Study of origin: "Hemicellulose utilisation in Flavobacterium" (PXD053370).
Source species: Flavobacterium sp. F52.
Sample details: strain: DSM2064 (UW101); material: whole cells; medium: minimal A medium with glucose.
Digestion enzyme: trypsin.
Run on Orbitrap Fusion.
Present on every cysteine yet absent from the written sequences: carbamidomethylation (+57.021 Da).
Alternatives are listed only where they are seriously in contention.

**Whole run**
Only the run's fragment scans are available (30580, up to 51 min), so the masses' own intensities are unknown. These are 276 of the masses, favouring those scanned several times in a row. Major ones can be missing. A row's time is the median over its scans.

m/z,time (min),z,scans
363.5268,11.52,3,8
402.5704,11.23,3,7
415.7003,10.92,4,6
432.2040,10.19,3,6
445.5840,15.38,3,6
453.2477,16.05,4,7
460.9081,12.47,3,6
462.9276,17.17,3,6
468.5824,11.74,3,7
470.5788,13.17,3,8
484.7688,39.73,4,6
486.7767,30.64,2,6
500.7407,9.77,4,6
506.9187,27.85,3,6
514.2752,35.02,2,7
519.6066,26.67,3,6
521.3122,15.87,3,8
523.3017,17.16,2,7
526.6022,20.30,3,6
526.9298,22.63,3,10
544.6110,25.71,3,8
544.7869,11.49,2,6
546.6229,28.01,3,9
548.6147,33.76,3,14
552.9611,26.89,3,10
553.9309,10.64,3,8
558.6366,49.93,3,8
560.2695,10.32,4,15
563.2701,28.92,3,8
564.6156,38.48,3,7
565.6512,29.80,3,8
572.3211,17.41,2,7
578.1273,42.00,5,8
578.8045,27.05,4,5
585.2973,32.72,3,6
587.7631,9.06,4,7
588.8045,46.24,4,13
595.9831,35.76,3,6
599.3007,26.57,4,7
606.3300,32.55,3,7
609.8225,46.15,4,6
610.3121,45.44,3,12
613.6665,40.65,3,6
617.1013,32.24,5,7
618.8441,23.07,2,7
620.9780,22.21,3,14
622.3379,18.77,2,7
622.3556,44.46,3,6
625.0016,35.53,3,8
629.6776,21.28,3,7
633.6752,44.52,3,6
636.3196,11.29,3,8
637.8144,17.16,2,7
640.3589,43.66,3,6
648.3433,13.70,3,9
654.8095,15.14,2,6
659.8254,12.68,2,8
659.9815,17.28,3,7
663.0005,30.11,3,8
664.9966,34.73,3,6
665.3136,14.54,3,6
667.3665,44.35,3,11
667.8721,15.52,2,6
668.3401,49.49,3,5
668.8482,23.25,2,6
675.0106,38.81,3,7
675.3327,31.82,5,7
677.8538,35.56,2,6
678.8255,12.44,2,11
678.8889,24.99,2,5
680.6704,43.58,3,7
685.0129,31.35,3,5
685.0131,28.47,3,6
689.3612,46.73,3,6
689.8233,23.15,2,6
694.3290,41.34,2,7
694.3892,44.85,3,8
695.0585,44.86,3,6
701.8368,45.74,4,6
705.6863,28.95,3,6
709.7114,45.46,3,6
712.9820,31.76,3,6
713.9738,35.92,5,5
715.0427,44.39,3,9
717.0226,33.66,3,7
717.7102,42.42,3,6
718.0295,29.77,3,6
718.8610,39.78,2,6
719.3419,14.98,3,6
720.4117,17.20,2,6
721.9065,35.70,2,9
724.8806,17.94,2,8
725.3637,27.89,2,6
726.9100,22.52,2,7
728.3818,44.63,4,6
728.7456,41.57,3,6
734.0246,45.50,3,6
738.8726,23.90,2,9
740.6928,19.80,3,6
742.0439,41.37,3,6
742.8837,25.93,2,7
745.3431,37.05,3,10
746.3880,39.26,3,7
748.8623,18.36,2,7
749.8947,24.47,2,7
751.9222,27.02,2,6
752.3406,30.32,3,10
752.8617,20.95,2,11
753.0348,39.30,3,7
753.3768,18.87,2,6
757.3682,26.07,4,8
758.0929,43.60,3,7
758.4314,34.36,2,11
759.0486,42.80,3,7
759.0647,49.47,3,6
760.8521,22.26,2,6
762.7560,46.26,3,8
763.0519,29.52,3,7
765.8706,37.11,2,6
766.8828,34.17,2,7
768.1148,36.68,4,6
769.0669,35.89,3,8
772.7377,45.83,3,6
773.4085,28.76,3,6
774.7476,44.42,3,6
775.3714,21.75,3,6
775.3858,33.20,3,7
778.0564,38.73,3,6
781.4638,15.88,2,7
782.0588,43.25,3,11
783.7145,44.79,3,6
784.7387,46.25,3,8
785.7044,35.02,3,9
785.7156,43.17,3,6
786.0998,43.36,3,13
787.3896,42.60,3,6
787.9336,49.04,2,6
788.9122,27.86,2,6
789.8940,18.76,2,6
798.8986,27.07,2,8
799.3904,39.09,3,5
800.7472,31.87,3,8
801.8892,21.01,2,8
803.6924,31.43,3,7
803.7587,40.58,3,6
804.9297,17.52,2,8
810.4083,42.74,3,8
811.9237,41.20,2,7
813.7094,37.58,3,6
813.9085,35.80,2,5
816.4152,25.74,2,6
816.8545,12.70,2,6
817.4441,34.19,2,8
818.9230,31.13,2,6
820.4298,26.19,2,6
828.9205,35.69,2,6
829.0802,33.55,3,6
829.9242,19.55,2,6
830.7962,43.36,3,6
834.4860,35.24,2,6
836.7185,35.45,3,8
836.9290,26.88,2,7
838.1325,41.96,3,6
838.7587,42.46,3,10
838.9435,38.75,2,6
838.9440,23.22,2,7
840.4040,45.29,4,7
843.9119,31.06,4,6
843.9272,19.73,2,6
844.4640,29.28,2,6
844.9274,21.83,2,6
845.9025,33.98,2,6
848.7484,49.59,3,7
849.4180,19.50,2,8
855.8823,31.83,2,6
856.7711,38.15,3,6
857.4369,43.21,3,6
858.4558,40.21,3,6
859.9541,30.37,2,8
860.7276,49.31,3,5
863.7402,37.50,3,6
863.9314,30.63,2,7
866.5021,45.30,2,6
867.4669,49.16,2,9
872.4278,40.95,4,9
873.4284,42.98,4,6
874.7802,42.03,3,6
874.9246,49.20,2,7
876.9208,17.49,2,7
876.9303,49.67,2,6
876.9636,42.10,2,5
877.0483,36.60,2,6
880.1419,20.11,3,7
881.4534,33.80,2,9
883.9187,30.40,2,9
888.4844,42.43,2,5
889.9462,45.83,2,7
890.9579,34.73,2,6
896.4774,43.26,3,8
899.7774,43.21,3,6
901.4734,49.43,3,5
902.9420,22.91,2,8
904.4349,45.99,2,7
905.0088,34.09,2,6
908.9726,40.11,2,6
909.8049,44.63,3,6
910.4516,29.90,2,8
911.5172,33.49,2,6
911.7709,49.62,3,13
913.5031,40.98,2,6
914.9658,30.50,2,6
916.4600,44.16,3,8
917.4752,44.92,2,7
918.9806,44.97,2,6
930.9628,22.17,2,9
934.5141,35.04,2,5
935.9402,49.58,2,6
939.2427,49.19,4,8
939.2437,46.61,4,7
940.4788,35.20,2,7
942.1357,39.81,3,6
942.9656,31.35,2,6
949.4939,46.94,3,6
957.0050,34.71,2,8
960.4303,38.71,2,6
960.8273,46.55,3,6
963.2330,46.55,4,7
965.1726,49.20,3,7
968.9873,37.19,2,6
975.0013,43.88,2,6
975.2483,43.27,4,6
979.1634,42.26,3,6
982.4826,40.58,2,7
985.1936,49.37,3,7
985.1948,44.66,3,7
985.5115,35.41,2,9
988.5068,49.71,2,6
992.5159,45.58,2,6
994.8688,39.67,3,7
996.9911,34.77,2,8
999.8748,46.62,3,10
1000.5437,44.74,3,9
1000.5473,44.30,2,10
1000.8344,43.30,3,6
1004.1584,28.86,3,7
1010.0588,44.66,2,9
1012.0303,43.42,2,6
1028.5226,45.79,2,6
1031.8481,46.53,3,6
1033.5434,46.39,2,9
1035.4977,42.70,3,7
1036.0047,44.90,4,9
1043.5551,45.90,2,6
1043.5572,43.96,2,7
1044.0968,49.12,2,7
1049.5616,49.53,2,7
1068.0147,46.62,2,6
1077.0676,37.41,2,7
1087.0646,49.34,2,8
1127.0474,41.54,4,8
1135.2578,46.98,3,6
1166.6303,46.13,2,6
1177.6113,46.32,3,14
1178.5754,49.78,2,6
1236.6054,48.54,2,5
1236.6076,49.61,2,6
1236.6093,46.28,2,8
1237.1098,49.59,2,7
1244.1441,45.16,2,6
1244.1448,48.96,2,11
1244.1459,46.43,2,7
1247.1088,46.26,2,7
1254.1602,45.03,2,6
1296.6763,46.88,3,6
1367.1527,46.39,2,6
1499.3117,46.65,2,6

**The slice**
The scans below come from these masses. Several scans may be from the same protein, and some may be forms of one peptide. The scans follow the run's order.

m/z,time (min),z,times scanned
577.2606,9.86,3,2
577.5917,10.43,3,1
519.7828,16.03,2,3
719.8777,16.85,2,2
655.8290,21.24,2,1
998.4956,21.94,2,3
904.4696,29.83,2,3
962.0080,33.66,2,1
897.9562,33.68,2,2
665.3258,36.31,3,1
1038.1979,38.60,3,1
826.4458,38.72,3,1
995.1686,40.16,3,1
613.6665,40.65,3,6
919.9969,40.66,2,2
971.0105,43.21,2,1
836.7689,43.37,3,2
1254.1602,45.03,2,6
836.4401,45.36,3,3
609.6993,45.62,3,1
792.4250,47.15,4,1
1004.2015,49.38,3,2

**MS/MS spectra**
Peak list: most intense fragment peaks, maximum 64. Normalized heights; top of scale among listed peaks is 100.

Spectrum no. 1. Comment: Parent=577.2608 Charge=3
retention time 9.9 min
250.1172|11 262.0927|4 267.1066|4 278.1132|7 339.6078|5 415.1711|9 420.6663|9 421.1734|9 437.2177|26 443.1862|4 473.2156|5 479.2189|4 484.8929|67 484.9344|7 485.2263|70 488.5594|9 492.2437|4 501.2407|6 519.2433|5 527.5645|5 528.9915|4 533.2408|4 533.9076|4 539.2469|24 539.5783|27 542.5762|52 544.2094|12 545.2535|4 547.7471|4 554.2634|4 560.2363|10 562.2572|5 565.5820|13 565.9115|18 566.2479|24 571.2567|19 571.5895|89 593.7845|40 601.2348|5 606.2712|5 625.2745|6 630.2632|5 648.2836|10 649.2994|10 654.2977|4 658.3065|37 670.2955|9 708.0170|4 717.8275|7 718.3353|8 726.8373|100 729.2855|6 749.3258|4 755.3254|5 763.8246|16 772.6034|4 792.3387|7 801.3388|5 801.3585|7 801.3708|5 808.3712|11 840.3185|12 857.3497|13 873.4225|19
Peak assignments:
- 519.2433: y5
- 648.2836: y6 +E
- 873.4225: y8 +PK
- 437.2177: y8++
- 501.2407: y9++ +Q
- 593.7845: y11++ +GQ
- 658.3065: y12++ +E
- 726.8373: y13++ +H
- 484.8929: y13+++
- 808.3712: y14++ +Y
- 539.2469: y14+++
- 278.1132: b2 +NY
- 415.1711: b3 +H
- 544.2094: b4 +E
- 601.2348: b5 +G
- 729.2855: b6 +Q
- 857.3497: b7 +Q
- 606.2712: b10++ +PKE
- 763.8246: b13++ +EGE
- 792.3387: b14++ +G
- 630.2632: y6-H2O
- 492.2437: y9-H2O++
- 649.2994: y12-H2O++
- 717.8275: y13-H2O++
- 718.3353: y13-NH3++
- 840.3185: b7-NH3
- 420.6663: b7-NH3++
- 533.2408: b9-NH3++
- 755.3254: b13-NH3++
- 250.1172: a2
- 571.2567: precursor-H2O+++
- 571.5895: precursor-NH3+++
- 267.1066: HE internal
- 443.1862: EGQQ internal
- 485.2263: y13+++ 13C
- 539.5783: y14+++ 13C
Top hit: NYHEGQQPKEEGEGK [99%]

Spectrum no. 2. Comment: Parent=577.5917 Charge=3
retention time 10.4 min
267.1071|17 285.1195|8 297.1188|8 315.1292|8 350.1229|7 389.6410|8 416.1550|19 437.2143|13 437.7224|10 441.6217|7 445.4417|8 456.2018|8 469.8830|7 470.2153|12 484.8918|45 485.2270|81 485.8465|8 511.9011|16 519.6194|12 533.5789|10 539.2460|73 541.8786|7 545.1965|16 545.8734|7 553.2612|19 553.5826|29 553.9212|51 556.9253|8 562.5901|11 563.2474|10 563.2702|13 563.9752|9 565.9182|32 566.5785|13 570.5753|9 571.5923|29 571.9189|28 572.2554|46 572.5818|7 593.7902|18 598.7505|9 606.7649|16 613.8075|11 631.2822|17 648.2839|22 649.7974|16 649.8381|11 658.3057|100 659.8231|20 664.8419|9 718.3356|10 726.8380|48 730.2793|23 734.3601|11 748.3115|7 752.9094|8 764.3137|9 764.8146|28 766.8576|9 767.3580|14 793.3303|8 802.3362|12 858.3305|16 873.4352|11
Relative to scan 1, this peptide measures about 0.99 Da heavier. Shared peaks include that scan's y6, y8, y8++, y11++, y12++, y13++, y13+++ and y14+++. Shifted by that mass, divided by the ion's charge: that scan's b3 to 416.1550, b4 to 545.1965, b6 to 730.2793, b7 to 858.3305, b10++ to 606.7649.
Peak assignments:
- 648.2839: y6
- 873.4352: y8 +PK
- 437.2143: y8++
- 593.7902: y11++ +GQQ
- 658.3057: y12++ +E
- 726.8380: y13++ +H
- 484.8918: y13+++
- 539.2460: y14+++ +Y
- 416.1550: b3 +N(deam)YH
- 545.1965: b4 +E
- 730.2793: b6 +GQ
- 858.3305: b7 +Q
- 606.7649: b10++ +PKE
- 764.3137: b13++ +EGE
- 649.7974: y12-NH3++
- 718.3356: y13-NH3++
- 571.5923: precursor-H2O+++
- 571.9189: precursor-NH3+++
- 297.1188: EGQ-H2O internal
- 315.1292: EGQ internal
- 572.2554: precursor-NH3+++ 13C
Top hit: N(deam)YHEGQQPKEEGEGK [98%]

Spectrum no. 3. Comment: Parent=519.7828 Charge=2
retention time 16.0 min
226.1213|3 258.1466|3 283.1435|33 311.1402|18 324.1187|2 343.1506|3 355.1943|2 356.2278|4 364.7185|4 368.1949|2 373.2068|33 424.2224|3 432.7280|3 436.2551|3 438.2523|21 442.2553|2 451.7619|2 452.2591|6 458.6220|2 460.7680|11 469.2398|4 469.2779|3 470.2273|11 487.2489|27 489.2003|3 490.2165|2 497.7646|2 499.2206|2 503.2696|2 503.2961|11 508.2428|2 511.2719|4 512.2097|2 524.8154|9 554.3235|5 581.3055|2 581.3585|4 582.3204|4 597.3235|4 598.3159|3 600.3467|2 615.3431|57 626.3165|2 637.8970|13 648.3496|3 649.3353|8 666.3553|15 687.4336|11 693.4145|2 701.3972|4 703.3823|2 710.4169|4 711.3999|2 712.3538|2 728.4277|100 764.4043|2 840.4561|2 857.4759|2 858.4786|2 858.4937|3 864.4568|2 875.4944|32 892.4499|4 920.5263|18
Peak assignments:
- 373.2068: y3 +PEK
- 487.2489: y4 +N
- 615.3431: y5 +K
- 728.4277: y6 +I
- 364.7185: y6++
- 875.4944: y7 +F
- 438.2523: y7++
- 311.1402: b2 +YF
- 424.2224: b3 +I
- 666.3553: b5 +KN
- 892.4499: b7 +PE
- 258.1466: y2-H2O
- 355.1943: y3-H2O
- 469.2398: y4-H2O
- 470.2273: y4-NH3
- 598.3159: y5-NH3
- 710.4169: y6-H2O
- 711.3999: y6-NH3
- 857.4759: y7-H2O
- 858.4786: y7-NH3
- 648.3496: b5-H2O
- 649.3353: b5-NH3
- 283.1435: a2
- 864.4568: a7
- 511.2719: precursor-NH3++
- 356.2278: IKN internal
- 503.2961: FIKN internal
Top hit: YFIKNPEK [99%]

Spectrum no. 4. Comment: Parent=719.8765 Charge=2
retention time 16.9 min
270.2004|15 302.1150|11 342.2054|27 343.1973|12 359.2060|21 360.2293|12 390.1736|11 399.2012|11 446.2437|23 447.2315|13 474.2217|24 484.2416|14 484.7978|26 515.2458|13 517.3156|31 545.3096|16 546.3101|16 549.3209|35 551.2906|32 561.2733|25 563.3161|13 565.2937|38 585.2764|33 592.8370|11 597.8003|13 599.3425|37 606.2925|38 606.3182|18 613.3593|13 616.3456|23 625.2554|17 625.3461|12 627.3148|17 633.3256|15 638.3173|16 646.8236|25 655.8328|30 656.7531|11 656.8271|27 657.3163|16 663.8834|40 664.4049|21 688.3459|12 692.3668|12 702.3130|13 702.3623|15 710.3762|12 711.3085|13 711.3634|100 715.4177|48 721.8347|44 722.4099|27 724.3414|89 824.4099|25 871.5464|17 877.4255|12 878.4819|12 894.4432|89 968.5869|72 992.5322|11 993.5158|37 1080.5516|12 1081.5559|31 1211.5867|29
Peak assignments:
- 447.2315: y3 +HYK
- 561.2733: y4 +N
- 724.3414: y5 +Y
- 894.4432: y7 +AV
- 993.5158: y8 +V
- 1080.5516: y9 +S
- 1211.5867: y10 +M
- 606.2925: y10++
- 655.8328: y11++ +V
- 359.2060: b3 +KVM
- 446.2437: b4 +S
- 545.3096: b5 +V
- 616.3456: b6 +A
- 715.4177: b7 +V
- 878.4819: b8 +Y
- 992.5322: b9 +N
- 565.2937: b10++ +H
- 646.8236: b11++ +Y
- 877.4255: y7-NH3
- 638.3173: b11-NH3++
- 517.3156: a5
- 711.3634: precursor-NH3++
Top hit: KVMSVAVYNHYK [99%]

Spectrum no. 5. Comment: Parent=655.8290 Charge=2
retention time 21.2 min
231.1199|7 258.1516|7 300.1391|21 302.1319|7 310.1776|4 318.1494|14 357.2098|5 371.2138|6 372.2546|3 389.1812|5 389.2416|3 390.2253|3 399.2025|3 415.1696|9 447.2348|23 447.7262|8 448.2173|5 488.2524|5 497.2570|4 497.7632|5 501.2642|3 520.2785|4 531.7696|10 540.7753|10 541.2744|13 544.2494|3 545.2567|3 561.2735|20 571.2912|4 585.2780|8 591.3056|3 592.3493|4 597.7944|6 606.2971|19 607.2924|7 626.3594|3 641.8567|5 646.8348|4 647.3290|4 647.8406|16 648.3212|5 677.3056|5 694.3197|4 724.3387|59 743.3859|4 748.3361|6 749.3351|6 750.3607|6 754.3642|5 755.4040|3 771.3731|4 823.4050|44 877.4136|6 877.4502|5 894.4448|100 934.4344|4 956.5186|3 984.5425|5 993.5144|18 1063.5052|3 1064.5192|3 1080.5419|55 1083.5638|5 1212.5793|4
Compared with scan 4, the neutral mass is about 128.10 Da lighter. Recurring here: that scan's y3, y4, y5, y7, y8, y9 and y10++. Shifted by that mass: scan 4's b4 to 318.1494 (b3 here), b6 to 488.2524 (b5 here).
Peak assignments:
- 310.1776: y2 +YK
- 447.2348: y3 +H
- 561.2735: y4 +N
- 724.3387: y5 +Y
- 823.4050: y6 +V
- 894.4448: y7 +A
- 447.7262: y7++
- 993.5144: y8 +V
- 497.2570: y8++
- 1080.5419: y9 +S
- 540.7753: y9++
- 606.2971: y10++ +M
- 318.1494: b3 +VMS
- 488.2524: b5 +VA
- 544.2494: y4-NH3
- 877.4136: y7-NH3
- 531.7696: y9-H2O++
- 300.1391: b3-H2O
- 399.2025: b4-H2O
- 357.2098: SVAV internal
- 389.1812: MSVA internal
- 415.1696: YNH internal
- 448.2173: AVYN internal
- 497.7632: y8++ 13C
- 541.2744: y9++ 13C
Top hit: VMSVAVYNHYK [99%]

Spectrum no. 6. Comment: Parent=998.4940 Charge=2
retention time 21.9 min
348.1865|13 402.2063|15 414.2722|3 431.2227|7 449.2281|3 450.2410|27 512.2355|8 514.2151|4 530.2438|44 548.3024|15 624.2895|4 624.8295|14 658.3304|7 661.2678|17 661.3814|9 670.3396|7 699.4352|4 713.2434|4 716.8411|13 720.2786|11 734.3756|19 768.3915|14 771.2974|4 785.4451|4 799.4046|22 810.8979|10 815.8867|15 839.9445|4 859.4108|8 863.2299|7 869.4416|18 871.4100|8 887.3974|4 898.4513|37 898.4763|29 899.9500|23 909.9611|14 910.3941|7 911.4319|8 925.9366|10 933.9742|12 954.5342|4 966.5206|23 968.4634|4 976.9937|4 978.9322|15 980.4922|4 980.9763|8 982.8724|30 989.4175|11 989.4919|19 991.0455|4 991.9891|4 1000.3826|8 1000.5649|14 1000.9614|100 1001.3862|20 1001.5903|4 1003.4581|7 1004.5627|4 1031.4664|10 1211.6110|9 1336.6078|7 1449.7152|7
Peak assignments:
- 348.1865: y3 +SNK
- 449.2281: y4 +T
- 548.3024: y5 +V
- 661.3814: y6 +I
- 966.5206: y9 +GTF
- 898.4513: y16++
- 530.2438: b5
- 658.3304: b6 +K
- 431.2227: y4-H2O
- 1449.7152: y13-NH3
- 512.2355: b5-H2O
- 768.3915: b7-H2O
- 815.8867: b15-H2O++
- 859.4108: b16-H2O++
- 989.4919: precursor-H2O++
Top hit: AETIDKQEDGTFIVTSNK [60%]; or AETVEKQEDGTFIVTSNK [30%]
The fragments do not clearly separate these candidates.

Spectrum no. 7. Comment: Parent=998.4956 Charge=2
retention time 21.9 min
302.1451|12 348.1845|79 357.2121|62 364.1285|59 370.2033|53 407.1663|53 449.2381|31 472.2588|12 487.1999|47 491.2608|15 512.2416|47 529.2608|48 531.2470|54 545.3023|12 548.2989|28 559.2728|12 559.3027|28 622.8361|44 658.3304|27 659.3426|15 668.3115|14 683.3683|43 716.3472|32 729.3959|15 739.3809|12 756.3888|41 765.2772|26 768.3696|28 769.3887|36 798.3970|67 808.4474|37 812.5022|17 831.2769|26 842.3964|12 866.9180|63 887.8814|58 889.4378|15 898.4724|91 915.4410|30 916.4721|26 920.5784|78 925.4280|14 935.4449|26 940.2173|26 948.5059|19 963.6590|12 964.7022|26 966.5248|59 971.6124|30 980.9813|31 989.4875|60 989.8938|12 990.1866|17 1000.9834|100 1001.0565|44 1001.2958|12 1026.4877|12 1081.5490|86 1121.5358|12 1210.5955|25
Peak assignments:
- 348.1845: y3 +SNK
- 449.2381: y4 +T
- 548.2989: y5 +V
- 808.4474: y7 +FI
- 966.5248: y9 +GT
- 1081.5490: y10 +D
- 1210.5955: y11 +E
- 798.3970: y14++ +EKQ
- 898.4724: y16++ +TV
- 658.3304: b6
- 915.4410: b8 +QE
- 668.3115: b12++
- 925.4280: b17++
- 948.5059: y9-H2O
- 889.4378: y16-H2O++
- 512.2416: b5-H2O
- 716.3472: b13-NH3++
- 989.4875: precursor-H2O++
- 357.2121: VEK internal
Top hit: AETVEKQEDGTFIVTSNK [70%]; or AETIDKQEDGTFIVTSNK [15%]
The fragments do not clearly separate these candidates.

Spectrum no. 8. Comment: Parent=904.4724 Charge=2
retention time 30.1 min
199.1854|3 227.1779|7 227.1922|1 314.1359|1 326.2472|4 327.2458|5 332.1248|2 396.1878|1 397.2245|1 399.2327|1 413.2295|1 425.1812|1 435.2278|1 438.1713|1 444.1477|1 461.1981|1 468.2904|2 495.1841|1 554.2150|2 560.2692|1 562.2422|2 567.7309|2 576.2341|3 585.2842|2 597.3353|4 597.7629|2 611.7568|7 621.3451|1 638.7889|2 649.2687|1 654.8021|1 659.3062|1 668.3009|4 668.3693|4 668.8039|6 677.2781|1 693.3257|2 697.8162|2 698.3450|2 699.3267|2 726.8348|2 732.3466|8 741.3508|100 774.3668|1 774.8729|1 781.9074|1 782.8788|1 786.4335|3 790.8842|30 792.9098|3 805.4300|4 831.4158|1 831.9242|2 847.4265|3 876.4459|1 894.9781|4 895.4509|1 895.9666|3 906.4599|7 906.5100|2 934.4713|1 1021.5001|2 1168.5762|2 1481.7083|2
Peak assignments: none made
Top hit: no confident match
Seems to contain ions of: ILVPTDFSEHAEHALK, 2+, precursor 903.97. Ions: y4 468.2904, y5 597.3353, y6 668.3693, y7 805.4300, y8 934.4713, y9 1021.5001, y10 1168.5762, y13 1481.7083

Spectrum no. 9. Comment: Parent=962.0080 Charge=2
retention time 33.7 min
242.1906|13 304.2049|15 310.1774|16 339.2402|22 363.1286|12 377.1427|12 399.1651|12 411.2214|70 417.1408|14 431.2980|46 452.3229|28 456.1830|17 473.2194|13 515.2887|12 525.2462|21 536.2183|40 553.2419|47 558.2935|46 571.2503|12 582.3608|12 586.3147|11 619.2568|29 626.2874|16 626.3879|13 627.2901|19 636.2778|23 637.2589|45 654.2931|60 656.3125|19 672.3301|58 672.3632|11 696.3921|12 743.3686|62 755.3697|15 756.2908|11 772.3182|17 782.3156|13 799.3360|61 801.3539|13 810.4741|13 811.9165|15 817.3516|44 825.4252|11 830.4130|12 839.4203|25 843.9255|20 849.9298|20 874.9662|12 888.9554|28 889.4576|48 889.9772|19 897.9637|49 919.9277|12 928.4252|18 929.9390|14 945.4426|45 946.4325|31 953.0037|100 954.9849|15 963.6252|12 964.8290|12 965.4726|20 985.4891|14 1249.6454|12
Peak assignments:
- 431.2980: y4
- 985.4891: y8
- 897.9637: y15++
- 339.2402: b3 +KPL
- 452.3229: b4 +I
- 696.3921: b6 +ED
- 839.4203: b14++
- 888.9554: b15++ +V
- 830.4130: b14-H2O++
- 953.0037: precursor-H2O++
- 889.4576: b15++ 13C
Top hit: KPLIEDIEFYEDKGVK [99%]

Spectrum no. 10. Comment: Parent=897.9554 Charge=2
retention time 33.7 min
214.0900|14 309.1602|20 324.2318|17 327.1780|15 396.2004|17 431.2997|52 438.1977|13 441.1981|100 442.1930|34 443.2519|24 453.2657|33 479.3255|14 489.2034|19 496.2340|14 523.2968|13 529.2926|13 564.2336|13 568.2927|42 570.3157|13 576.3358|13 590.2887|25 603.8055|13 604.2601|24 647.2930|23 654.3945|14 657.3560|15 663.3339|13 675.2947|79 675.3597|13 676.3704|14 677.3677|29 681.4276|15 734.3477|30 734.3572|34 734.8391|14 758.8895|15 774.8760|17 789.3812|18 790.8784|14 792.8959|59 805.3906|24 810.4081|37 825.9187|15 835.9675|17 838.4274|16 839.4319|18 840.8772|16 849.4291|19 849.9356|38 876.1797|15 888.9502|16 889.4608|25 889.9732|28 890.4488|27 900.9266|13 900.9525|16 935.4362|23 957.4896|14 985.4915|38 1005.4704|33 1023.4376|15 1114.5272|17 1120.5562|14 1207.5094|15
Relative to scan 9, this peptide measures about 128.11 Da lighter. Recurring here: that scan's y4 and y8. Moved by the same mass: that scan's b6 to 568.2927 (b5 here).
Peak assignments:
- 431.2997: y4
- 675.3597: y6 +ED
- 838.4274: y7 +Y
- 985.4915: y8 +F
- 1114.5272: y9 +E
- 792.8959: y13++
- 849.4291: y14++ +L
- 324.2318: b3 +PLI
- 453.2657: b4 +E
- 568.2927: b5 +D
- 810.4081: b7 +IE
- 957.4896: b8 +F
- 1120.5562: b9 +Y
- 529.2926: y5-NH3
- 657.3560: y6-H2O
- 888.9502: precursor-H2O++
- 889.4608: precursor-NH3++
- 849.9356: y14++ 13C
Top hit: PLIEDIEFYEDKGVK [99%]

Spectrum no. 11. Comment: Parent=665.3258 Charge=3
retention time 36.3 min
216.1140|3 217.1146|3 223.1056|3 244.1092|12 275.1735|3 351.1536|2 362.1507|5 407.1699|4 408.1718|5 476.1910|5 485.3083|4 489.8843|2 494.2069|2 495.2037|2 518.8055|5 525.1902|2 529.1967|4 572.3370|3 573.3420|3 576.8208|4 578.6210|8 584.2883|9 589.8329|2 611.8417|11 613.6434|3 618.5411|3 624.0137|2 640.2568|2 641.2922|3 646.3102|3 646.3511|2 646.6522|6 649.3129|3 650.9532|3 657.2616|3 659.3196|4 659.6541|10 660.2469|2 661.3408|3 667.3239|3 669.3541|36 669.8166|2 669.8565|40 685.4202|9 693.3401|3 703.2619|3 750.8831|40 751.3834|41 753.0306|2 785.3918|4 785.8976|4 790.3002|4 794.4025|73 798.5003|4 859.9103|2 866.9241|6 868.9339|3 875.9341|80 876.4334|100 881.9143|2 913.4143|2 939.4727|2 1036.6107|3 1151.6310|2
Peak assignments: none made
Top hit: no reliable match

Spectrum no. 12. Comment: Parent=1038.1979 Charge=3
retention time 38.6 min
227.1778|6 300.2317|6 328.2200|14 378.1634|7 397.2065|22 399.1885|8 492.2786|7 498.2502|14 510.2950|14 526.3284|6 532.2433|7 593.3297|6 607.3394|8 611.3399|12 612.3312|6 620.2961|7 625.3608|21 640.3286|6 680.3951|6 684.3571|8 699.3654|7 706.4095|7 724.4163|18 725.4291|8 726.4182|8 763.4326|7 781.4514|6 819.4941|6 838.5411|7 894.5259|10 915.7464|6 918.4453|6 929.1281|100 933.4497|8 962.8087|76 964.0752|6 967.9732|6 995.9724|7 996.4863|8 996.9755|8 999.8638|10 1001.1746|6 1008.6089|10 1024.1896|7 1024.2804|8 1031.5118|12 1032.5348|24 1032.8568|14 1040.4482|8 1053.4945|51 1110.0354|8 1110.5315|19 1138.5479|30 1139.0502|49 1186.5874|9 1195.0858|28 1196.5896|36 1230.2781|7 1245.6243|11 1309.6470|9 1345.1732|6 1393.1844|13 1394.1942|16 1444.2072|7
Peak assignments:
- 967.9732: y17++
- 996.4863: y18++ +G
- 1053.4945: y19++ +N
- 1110.0354: y20++ +I
- 1138.5479: y21++ +G
- 1195.0858: y22++ +I
- 1393.1844: y26++
- 929.1281: y26+++
- 962.8087: y27+++ +T
- 227.1778: b2 +LI
- 328.2200: b3 +T
- 625.3608: b6 +PAE
- 724.4163: b7 +V
- 894.5259: b9 +IG
- 1186.5874: y22-NH3++
- 607.3394: b6-H2O
- 706.4095: b7-H2O
- 819.4941: b8-H2O
- 300.2317: a3
- 1032.5348: precursor-NH3+++
- 397.2065: PAEV internal
- 399.1885: TPAE internal
- 510.2950: PAEVI internal
- 1110.5315: y20++ 13C
- 1139.0502: y21++ 13C
Top hit: LITPAEVIGINGAEHVESLDIEEN(deam)GAHRK [40%]; or LITPAEVIGIN(deam)GAEHVESLDIEENGAHRK [30%]
These differ only in where the modification sits.

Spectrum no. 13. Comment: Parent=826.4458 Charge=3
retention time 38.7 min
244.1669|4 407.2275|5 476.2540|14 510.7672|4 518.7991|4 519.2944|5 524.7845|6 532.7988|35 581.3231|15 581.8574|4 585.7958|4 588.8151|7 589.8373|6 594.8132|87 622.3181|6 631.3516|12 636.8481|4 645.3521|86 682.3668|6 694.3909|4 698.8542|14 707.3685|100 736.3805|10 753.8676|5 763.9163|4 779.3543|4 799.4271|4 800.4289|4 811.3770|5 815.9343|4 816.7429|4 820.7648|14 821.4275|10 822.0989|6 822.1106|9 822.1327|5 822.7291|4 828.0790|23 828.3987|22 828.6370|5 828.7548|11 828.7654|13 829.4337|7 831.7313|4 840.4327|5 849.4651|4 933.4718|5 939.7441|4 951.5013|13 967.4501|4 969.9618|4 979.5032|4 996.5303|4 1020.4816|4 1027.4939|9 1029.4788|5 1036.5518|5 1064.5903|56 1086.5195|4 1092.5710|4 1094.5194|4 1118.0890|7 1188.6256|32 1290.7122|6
Peak assignments:
- 244.1669: y2 +PK
- 407.2275: y3 +Y
- 736.3805: y6 +SEL
- 849.4651: y7 +L
- 1188.6256: y11
- 594.8132: y11++
- 707.3685: y13++ +PQ
- 763.9163: y14++ +L
- 799.4271: y15++ +A
- 951.5013: b8
- 476.2540: b8++
- 1064.5903: b9 +L
- 532.7988: b9++
- 581.3231: b10++ +P
- 645.3521: b11++ +Q
- 979.5032: b18++
- 631.3516: y5-H2O
- 698.8542: y13-NH3++
- 636.8481: b11-NH3++
- 820.7648: precursor-NH3+++
Top hit: LKCHILDALPQPGGQLSELYPK [90%]

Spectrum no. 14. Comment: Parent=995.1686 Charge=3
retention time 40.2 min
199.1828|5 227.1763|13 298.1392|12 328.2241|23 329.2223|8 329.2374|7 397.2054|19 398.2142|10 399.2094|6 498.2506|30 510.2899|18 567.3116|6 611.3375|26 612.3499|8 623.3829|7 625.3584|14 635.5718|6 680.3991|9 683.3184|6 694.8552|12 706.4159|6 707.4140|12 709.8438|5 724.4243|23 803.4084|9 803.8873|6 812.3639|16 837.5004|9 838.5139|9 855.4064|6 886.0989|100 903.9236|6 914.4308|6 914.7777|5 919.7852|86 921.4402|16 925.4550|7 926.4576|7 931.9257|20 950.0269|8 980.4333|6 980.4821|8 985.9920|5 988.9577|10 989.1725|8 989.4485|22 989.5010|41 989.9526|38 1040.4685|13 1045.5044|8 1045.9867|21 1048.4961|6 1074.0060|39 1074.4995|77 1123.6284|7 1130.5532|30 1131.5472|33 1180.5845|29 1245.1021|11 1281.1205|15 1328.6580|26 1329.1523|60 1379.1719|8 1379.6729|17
Peak assignments:
- 683.3184: y6
- 812.3639: y7 +E
- 925.4550: y8 +I
- 1040.4685: y9 +D
- 931.9257: y17++
- 988.9577: y18++ +N
- 1045.5044: y19++ +I
- 1074.0060: y20++ +G
- 1130.5532: y21++ +I
- 1328.6580: y25++
- 886.0989: y25+++
- 1379.1719: y26++ +T
- 919.7852: y26+++
- 227.1763: b2 +LI
- 328.2241: b3 +T
- 625.3584: b6 +PAE
- 724.4243: b7 +V
- 837.5004: b8 +I
- 980.4333: y18-NH3++
- 706.4159: b7-H2O
- 199.1828: a2
- 989.1725: precursor-H2O+++
- 989.5010: precursor-NH3+++
- 298.1392: PAE internal
- 397.2054: PAEV internal
- 510.2899: PAEVI internal
- 567.3116: PAEVIG internal
- 926.4576: y8 13C
- 1074.4995: y20++ 13C
- 1329.1523: y25++ 13C
- 1379.6729: y26++ 13C
Top hit: LITPAEVIGINGAEHVESLDIEENGAHR [90%]

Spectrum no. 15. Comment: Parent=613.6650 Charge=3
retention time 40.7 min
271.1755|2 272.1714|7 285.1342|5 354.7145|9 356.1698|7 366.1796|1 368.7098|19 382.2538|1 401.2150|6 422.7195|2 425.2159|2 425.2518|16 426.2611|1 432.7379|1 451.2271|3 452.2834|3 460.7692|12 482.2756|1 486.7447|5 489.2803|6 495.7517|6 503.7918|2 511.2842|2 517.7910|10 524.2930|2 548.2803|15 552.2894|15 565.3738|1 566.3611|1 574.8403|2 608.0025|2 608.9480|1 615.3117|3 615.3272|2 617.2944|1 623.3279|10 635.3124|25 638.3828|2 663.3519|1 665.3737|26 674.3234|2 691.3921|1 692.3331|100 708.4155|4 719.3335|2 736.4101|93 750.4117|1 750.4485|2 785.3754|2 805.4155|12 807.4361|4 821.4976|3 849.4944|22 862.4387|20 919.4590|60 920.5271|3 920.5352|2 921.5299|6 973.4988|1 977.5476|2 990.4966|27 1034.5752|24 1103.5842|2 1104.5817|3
Peak assignments:
- 272.1714: y2 +PR
- 401.2150: y3 +E
- 548.2803: y4 +F
- 635.3124: y5 +S
- 692.3331: y6 +G
- 805.4155: y7 +L
- 862.4387: y8 +G
- 919.4590: y9 +G
- 990.4966: y10 +A
- 495.7517: y10++
- 1103.5842: y11 +I
- 285.1342: b2 +FH
- 356.1698: b3 +A
- 552.2894: b5 +PV
- 665.3737: b6 +I
- 736.4101: b7 +A
- 368.7098: b7++
- 849.4944: b8 +I
- 425.2518: b8++
- 920.5352: b9 +A
- 460.7692: b9++
- 977.5476: b10 +G
- 489.2803: b10++
- 1034.5752: b11 +G
- 517.7910: b11++
- 674.3234: y6-H2O
- 422.7195: y8-H2O++
- 451.2271: y9-H2O++
- 486.7447: y10-H2O++
- 524.2930: a5
- 708.4155: a7
- 821.4976: a8
Top hit: FHAPVIAIAGGLGSFEPR [99%]

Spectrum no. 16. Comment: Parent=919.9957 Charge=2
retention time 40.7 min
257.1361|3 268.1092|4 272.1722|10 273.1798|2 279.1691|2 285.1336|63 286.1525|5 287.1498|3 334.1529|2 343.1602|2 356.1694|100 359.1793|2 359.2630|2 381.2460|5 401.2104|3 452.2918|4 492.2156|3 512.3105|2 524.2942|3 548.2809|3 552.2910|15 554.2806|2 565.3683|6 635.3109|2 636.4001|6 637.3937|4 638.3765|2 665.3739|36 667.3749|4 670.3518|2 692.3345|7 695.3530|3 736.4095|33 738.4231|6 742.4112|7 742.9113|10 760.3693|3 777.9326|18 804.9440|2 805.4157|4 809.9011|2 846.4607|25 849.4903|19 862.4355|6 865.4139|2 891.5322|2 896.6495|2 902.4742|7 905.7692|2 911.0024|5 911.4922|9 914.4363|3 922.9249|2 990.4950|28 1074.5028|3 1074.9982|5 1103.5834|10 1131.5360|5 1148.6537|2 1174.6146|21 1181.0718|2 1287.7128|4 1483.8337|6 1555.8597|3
Same neutral mass as scan 15, at another charge and at about the same time. Shared peaks include scan 15's y3, y4, y5, y6, y7, y8, y10 and y11.
Peak assignments:
- 272.1722: y2 +PR
- 401.2104: y3 +E
- 548.2809: y4 +F
- 635.3109: y5 +S
- 692.3345: y6 +G
- 805.4157: y7 +L
- 862.4355: y8 +G
- 990.4950: y10 +AG
- 1103.5834: y11 +I
- 1174.6146: y12 +A
- 1287.7128: y13 +I
- 1483.8337: y15 +PV
- 742.4112: y15++
- 777.9326: y16++ +A
- 846.4607: y17++ +H
- 285.1336: b2 +FH
- 356.1694: b3 +A
- 552.2910: b5 +PV
- 665.3739: b6 +I
- 736.4095: b7 +A
- 849.4903: b8 +I
- 257.1361: a2
- 524.2942: a5
- 911.4922: precursor-NH3++
- 381.2460: APVI internal
- 565.3683: PVIAIA internal
- 742.9113: y15++ 13C
Top hit: FHAPVIAIAGGLGSFEPR [99%]

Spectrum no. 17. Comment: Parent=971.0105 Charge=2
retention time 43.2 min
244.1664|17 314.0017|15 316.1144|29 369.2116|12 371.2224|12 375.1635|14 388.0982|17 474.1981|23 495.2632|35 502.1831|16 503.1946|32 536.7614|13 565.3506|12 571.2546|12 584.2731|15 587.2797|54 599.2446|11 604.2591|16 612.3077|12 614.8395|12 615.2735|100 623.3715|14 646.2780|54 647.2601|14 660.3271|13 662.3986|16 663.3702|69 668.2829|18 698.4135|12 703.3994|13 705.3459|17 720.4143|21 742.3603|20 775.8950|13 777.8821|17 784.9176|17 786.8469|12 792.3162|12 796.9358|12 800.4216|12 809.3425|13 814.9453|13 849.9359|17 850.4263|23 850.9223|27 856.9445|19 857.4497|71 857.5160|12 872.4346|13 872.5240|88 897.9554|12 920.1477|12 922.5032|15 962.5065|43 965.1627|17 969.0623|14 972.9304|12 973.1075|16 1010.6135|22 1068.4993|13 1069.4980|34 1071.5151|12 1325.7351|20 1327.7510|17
Peak assignments:
- 244.1664: y2 +PK
- 662.3986: y6
- 872.5240: y8 +PL
- 850.4263: y14++
- 371.2224: b3 +KIE
- 646.2780: b5 +CD
- 809.3425: b6 +Y
- 1069.4980: b8 +FI
- 742.3603: b12++
- 897.9554: b15++ +LTP
- 792.3162: b6-NH3
- 705.3459: b11-NH3++
- 962.5065: precursor-NH3++
- 369.2116: GLTP internal
- 850.9223: y14++ 13C
Top hit: KIECDYFIPLFGLTPK [99%]

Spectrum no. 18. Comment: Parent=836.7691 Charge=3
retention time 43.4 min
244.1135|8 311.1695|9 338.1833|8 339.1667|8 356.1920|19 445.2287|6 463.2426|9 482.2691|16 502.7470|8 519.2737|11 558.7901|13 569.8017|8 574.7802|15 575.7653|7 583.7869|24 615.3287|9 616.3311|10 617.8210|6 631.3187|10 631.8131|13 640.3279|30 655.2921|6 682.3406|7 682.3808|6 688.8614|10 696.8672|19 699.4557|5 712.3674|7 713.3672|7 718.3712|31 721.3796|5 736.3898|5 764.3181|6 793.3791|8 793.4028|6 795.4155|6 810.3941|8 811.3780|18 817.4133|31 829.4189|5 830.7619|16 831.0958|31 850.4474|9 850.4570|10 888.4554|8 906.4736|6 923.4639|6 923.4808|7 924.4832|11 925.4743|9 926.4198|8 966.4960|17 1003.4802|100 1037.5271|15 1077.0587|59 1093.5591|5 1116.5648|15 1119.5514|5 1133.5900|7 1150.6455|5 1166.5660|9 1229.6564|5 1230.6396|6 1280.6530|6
Peak assignments:
- 482.2691: y4
- 817.4133: y7 +TYA
- 888.4554: y8 +A
- 1003.4802: y9 +N(deam)
- 1116.5648: y10 +I
- 558.7901: y10++
- 1229.6564: y11 +L
- 615.3287: y11++
- 736.3898: y13++ +EI
- 793.4028: y14++ +N
- 1077.0587: y19++
- 718.3712: y19+++
- 1133.5900: y20++ +I
- 356.1920: b3 +QNI
- 810.3941: b7
- 923.4808: b8 +L
- 1037.5271: b9 +N
- 1166.5660: b10 +E
- 338.1833: b3-H2O
- 339.1667: b3-NH3
- 793.3791: b7-NH3
- 830.7619: precursor-H2O+++
- 831.0958: precursor-NH3+++
- 682.3406: PDELLN internal
Top hit: QNIPDELLNEILIN(deam)ATYAPTHK [99%]

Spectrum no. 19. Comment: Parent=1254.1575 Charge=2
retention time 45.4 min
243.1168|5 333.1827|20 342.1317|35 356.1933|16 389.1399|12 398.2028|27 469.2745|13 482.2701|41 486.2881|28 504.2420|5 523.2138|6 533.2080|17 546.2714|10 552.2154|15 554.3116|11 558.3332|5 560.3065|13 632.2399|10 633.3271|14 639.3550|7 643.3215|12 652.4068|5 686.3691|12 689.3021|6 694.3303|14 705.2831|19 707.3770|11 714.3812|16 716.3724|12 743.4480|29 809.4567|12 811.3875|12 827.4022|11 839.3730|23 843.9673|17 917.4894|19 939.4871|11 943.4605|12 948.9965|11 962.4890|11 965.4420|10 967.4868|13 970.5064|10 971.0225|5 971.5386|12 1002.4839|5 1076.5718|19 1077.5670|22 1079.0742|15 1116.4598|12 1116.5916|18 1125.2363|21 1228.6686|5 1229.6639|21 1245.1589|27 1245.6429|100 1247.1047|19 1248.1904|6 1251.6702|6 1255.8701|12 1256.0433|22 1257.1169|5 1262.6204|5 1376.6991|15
Against scan 18, the neutral mass is about 0.99 Da lighter. The peaks in common include scan 18's b3 and y4. Shifted by that mass, divided by the ion's charge: that scan's y9 to 1002.4839, y11 to 1228.6686, y19++ to 1076.5718.
Peak assignments:
- 482.2701: y4
- 716.3724: y6 +YA
- 1002.4839: y9 +NAT
- 1228.6686: y11 +LI
- 1076.5718: y19++
- 356.1933: b3 +QNI
- 1262.6204: b11-NH3
- 1245.1589: precursor-H2O++
- 1245.6429: precursor-NH3++
- 342.1317: PDE internal
Top hit: QNIPDELLNEILINATYAPTHK [60%]

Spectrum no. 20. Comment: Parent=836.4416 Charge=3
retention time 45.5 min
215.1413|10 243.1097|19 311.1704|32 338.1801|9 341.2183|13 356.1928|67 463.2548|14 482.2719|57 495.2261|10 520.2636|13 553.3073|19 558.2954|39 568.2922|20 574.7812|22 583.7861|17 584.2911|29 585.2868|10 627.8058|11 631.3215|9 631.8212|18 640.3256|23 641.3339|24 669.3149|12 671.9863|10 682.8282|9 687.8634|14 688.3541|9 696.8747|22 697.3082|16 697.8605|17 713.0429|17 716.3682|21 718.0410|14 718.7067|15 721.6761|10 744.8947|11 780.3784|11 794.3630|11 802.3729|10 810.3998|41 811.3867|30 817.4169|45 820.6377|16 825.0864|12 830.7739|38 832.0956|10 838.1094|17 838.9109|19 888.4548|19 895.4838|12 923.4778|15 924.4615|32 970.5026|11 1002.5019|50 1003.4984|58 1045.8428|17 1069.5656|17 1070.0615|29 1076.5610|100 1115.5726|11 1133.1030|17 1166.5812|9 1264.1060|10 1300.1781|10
Against scan 18, the neutral mass is about 0.98 Da lighter. Recurring here: that scan's b3, b7, b8, b10, y4, y7 and y8. Moved by the same mass, divided by the ion's charge: scan 18's y9 to 1002.5019, y10 to 1115.5726, y10++ to 558.2954, y19++ to 1076.5610, y19+++ to 718.0410.
Peak assignments:
- 482.2719: y4
- 553.3073: y5 +A
- 716.3682: y6 +Y
- 817.4169: y7 +T
- 888.4548: y8 +A
- 1002.5019: y9 +N
- 1115.5726: y10 +I
- 558.2954: y10++
- 1076.5610: y19++
- 718.0410: y19+++
- 1133.1030: y20++ +I
- 243.1097: b2 +QN
- 356.1928: b3 +I
- 697.3082: b6 +PDE
- 810.3998: b7 +L
- 923.4778: b8 +L
- 1166.5812: b10 +NE
- 338.1801: b3-H2O
- 669.3149: a6
- 895.4838: a8
- 830.7739: precursor-NH3+++
- 341.2183: LLN internal
- 568.2922: PDELL internal
- 1003.4984: y9 13C
Top hit: QNIPDELLNEILINATYAPTHK [99%]

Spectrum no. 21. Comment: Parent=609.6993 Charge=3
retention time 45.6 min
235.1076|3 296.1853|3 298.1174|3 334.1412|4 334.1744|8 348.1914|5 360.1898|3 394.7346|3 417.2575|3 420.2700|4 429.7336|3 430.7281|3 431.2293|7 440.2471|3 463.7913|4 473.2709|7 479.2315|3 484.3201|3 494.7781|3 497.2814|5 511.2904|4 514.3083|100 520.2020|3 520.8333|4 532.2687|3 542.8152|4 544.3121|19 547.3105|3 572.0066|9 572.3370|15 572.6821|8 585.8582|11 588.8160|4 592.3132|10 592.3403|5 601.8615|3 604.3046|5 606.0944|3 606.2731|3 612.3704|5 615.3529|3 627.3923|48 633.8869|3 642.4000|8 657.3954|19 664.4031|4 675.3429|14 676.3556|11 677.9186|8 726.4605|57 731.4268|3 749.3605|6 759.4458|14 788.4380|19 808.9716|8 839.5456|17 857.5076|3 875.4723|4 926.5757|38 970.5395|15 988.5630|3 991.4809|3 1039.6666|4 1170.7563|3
Peak assignments:
- 417.2575: y3 +NKR
- 514.3083: y4 +P
- 627.3923: y5 +I
- 726.4605: y6 +V
- 839.5456: y7 +L
- 420.2700: y7++
- 926.5757: y8 +S
- 463.7913: y8++
- 1039.6666: y9 +I
- 585.8582: y10++ +M
- 642.4000: y11++ +I
- 677.9186: y12++ +A
- 759.4458: y13++ +Y
- 808.9716: y14++ +V
- 857.5076: y15++ +P
- 572.0066: y15+++
- 473.2709: b4
- 544.3121: b5 +A
- 657.3954: b6 +I
- 788.4380: b7 +M
- 988.5630: b9 +IS
- 497.2814: y4-NH3
- 633.8869: y11-NH3++
- 970.5395: b9-H2O
- 235.1076: YA internal
- 334.1744: VYA internal
- 348.1914: YAI internal
- 360.1898: PVY internal
- 431.2293: PVYA internal
- 479.2315: YAIM internal
- 572.3370: y15+++ 13C
Top hit: LPVYAIMISLVIPNKR [99%]

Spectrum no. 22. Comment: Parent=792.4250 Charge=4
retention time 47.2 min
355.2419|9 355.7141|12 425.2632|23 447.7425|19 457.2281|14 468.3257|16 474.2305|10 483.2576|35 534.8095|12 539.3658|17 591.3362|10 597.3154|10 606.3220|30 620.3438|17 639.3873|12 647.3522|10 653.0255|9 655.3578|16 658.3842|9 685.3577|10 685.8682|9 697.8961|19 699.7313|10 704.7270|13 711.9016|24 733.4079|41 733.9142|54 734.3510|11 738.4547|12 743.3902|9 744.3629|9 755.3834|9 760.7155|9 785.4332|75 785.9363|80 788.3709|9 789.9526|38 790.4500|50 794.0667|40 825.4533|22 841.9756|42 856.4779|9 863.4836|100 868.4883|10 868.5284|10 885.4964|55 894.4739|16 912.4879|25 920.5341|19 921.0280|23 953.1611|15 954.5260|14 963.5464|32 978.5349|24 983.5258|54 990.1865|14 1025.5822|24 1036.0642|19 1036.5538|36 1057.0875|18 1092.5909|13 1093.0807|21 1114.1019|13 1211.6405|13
Peak assignments:
- 425.2632: y3 +IHR
- 639.3873: y5 +TL
- 738.4547: y6 +V
- 954.5260: y8 +SE
- 1025.5822: y9 +A
- 655.3578: y12++ +ANV
- 711.9016: y13++ +L
- 785.4332: y14++ +F
- 841.9756: y15++ +I
- 885.4964: y16++ +S
- 978.5349: y17++ +W
- 1036.0642: y18++ +D
- 1092.5909: y19++ +L
- 355.2419: b3 +RVV
- 468.3257: b4 +I
- 539.3658: b5 +A
- 355.7141: b8++ +GGG
- 825.4533: b9 +D
- 912.4879: b10 +S
- 983.5258: b11 +A
- 1211.6405: b13 +LD
- 606.3220: b13++
- 894.4739: b10-H2O
- 447.7425: b10-H2O++
- 483.2576: b11-H2O++
- 597.3154: b13-H2O++
- 734.3510: b15-NH3++
- 785.9363: y14++ 13C
Top hit: RVVIAGGGDSALDWSIFLANVASEVTLIHR [99%]

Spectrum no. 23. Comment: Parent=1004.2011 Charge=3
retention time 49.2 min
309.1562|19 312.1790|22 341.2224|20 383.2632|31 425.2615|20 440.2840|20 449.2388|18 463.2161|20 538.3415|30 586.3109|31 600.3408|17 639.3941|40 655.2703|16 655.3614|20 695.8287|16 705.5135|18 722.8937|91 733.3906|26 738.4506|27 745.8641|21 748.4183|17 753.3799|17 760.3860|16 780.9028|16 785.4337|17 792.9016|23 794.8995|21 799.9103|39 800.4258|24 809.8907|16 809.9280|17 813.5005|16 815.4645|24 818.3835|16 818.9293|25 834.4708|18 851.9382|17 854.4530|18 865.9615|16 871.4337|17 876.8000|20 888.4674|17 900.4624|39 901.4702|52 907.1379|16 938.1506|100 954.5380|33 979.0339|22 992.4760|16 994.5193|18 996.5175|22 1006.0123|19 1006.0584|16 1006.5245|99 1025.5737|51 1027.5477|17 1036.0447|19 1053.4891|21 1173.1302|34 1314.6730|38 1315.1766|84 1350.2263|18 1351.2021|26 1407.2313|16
Compared with scan 22, this peptide measures about 156.09 Da lighter. Shared peaks include scan 22's y3, y5, y6, y8, y9, y12++, y14++ and y18++.
Peak assignments:
- 312.1790: y2 +HR
- 425.2615: y3 +I
- 538.3415: y4 +L
- 639.3941: y5 +T
- 738.4506: y6 +V
- 954.5380: y8 +SE
- 1025.5737: y9 +A
- 655.3614: y12++ +ANV
- 785.4337: y14++ +FL
- 1036.0447: y18++
- 1314.6730: y25++
- 900.4624: y26+++ +A
- 938.1506: y27+++ +I
- 383.2632: b4
- 440.2840: b5 +G
- 1027.5477: y18-NH3++
- 1315.1766: y25++ 13C
Top hit: VVIAGGGDSALDWSIFLANVASEVTLIHR [90%]

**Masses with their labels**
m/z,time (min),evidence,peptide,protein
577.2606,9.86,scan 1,NYHEGQQPKEEGEGK,-
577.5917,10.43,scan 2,N(deam)YHEGQQPKEEGEGK,-
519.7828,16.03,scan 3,YFIKNPEK,Ferredoxin--NADP reductase (A0A444W374)
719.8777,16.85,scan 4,KVMSVAVYNHYK,clpX
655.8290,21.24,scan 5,VMSVAVYNHYK,clpX
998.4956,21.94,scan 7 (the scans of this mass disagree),AETVEKQEDGTFIVTSNK (uncertain),"Ferredoxin--NADP reductase (A0A444W374), if the peptide is right"
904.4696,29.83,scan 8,not assigned,-
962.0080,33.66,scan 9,KPLIEDIEFYEDKGVK,Ferredoxin--NADP reductase (A0A444W374)
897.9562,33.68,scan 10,PLIEDIEFYEDKGVK,Ferredoxin--NADP reductase (A0A444W374)
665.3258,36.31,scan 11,not assigned,-
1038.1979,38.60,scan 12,LITPAEVIGINGAEHVESLDIEEN(deam)GAHRK (only a guess),"Ferredoxin--NADP reductase (A0A444W374), if the peptide is right"
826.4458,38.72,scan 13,LKCHILDALPQPGGQLSELYPK,Ferredoxin--NADP reductase (A0A444W374)
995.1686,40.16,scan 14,LITPAEVIGINGAEHVESLDIEENGAHR,Ferredoxin--NADP reductase (A0A444W374)
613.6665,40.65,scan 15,FHAPVIAIAGGLGSFEPR,Ferredoxin--NADP reductase (A0A444W374)
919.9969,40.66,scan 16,FHAPVIAIAGGLGSFEPR,Ferredoxin--NADP reductase (A0A444W374)
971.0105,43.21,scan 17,KIECDYFIPLFGLTPK,Ferredoxin--NADP reductase (A0A444W374)
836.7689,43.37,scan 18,QNIPDELLNEILIN(deam)ATYAPTHK,-
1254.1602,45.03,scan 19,QNIPDELLNEILINATYAPTHK (uncertain),-
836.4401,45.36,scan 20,QNIPDELLNEILINATYAPTHK,-
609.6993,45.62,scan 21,LPVYAIMISLVIPNKR,-
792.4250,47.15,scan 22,RVVIAGGGDSALDWSIFLANVASEVTLIHR,Ferredoxin--NADP reductase (A0A444W374)
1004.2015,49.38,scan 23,VVIAGGGDSALDWSIFLANVASEVTLIHR,Ferredoxin--NADP reductase (A0A444W374)

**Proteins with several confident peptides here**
- Scans 3, 9, 10, 13, 14, 15, 16, 17, 22 and 23: 9 peptides of Ferredoxin--NADP reductase (NU08_1107, A0A444W374, Flavobacterium anhuiense). These scans cover residues 27-48, 107-148, 153-182 and 207-250 of its 350 residues. Scans 6, 7 and 12 may belong here too.
- Scans 4 and 5: 2 peptides of ATP-dependent Clp protease ATP-binding subunit ClpX (clpX, A0A444VTH6, Flavobacterium anhuiense). These scans cover residues 81-92 of its 410 residues.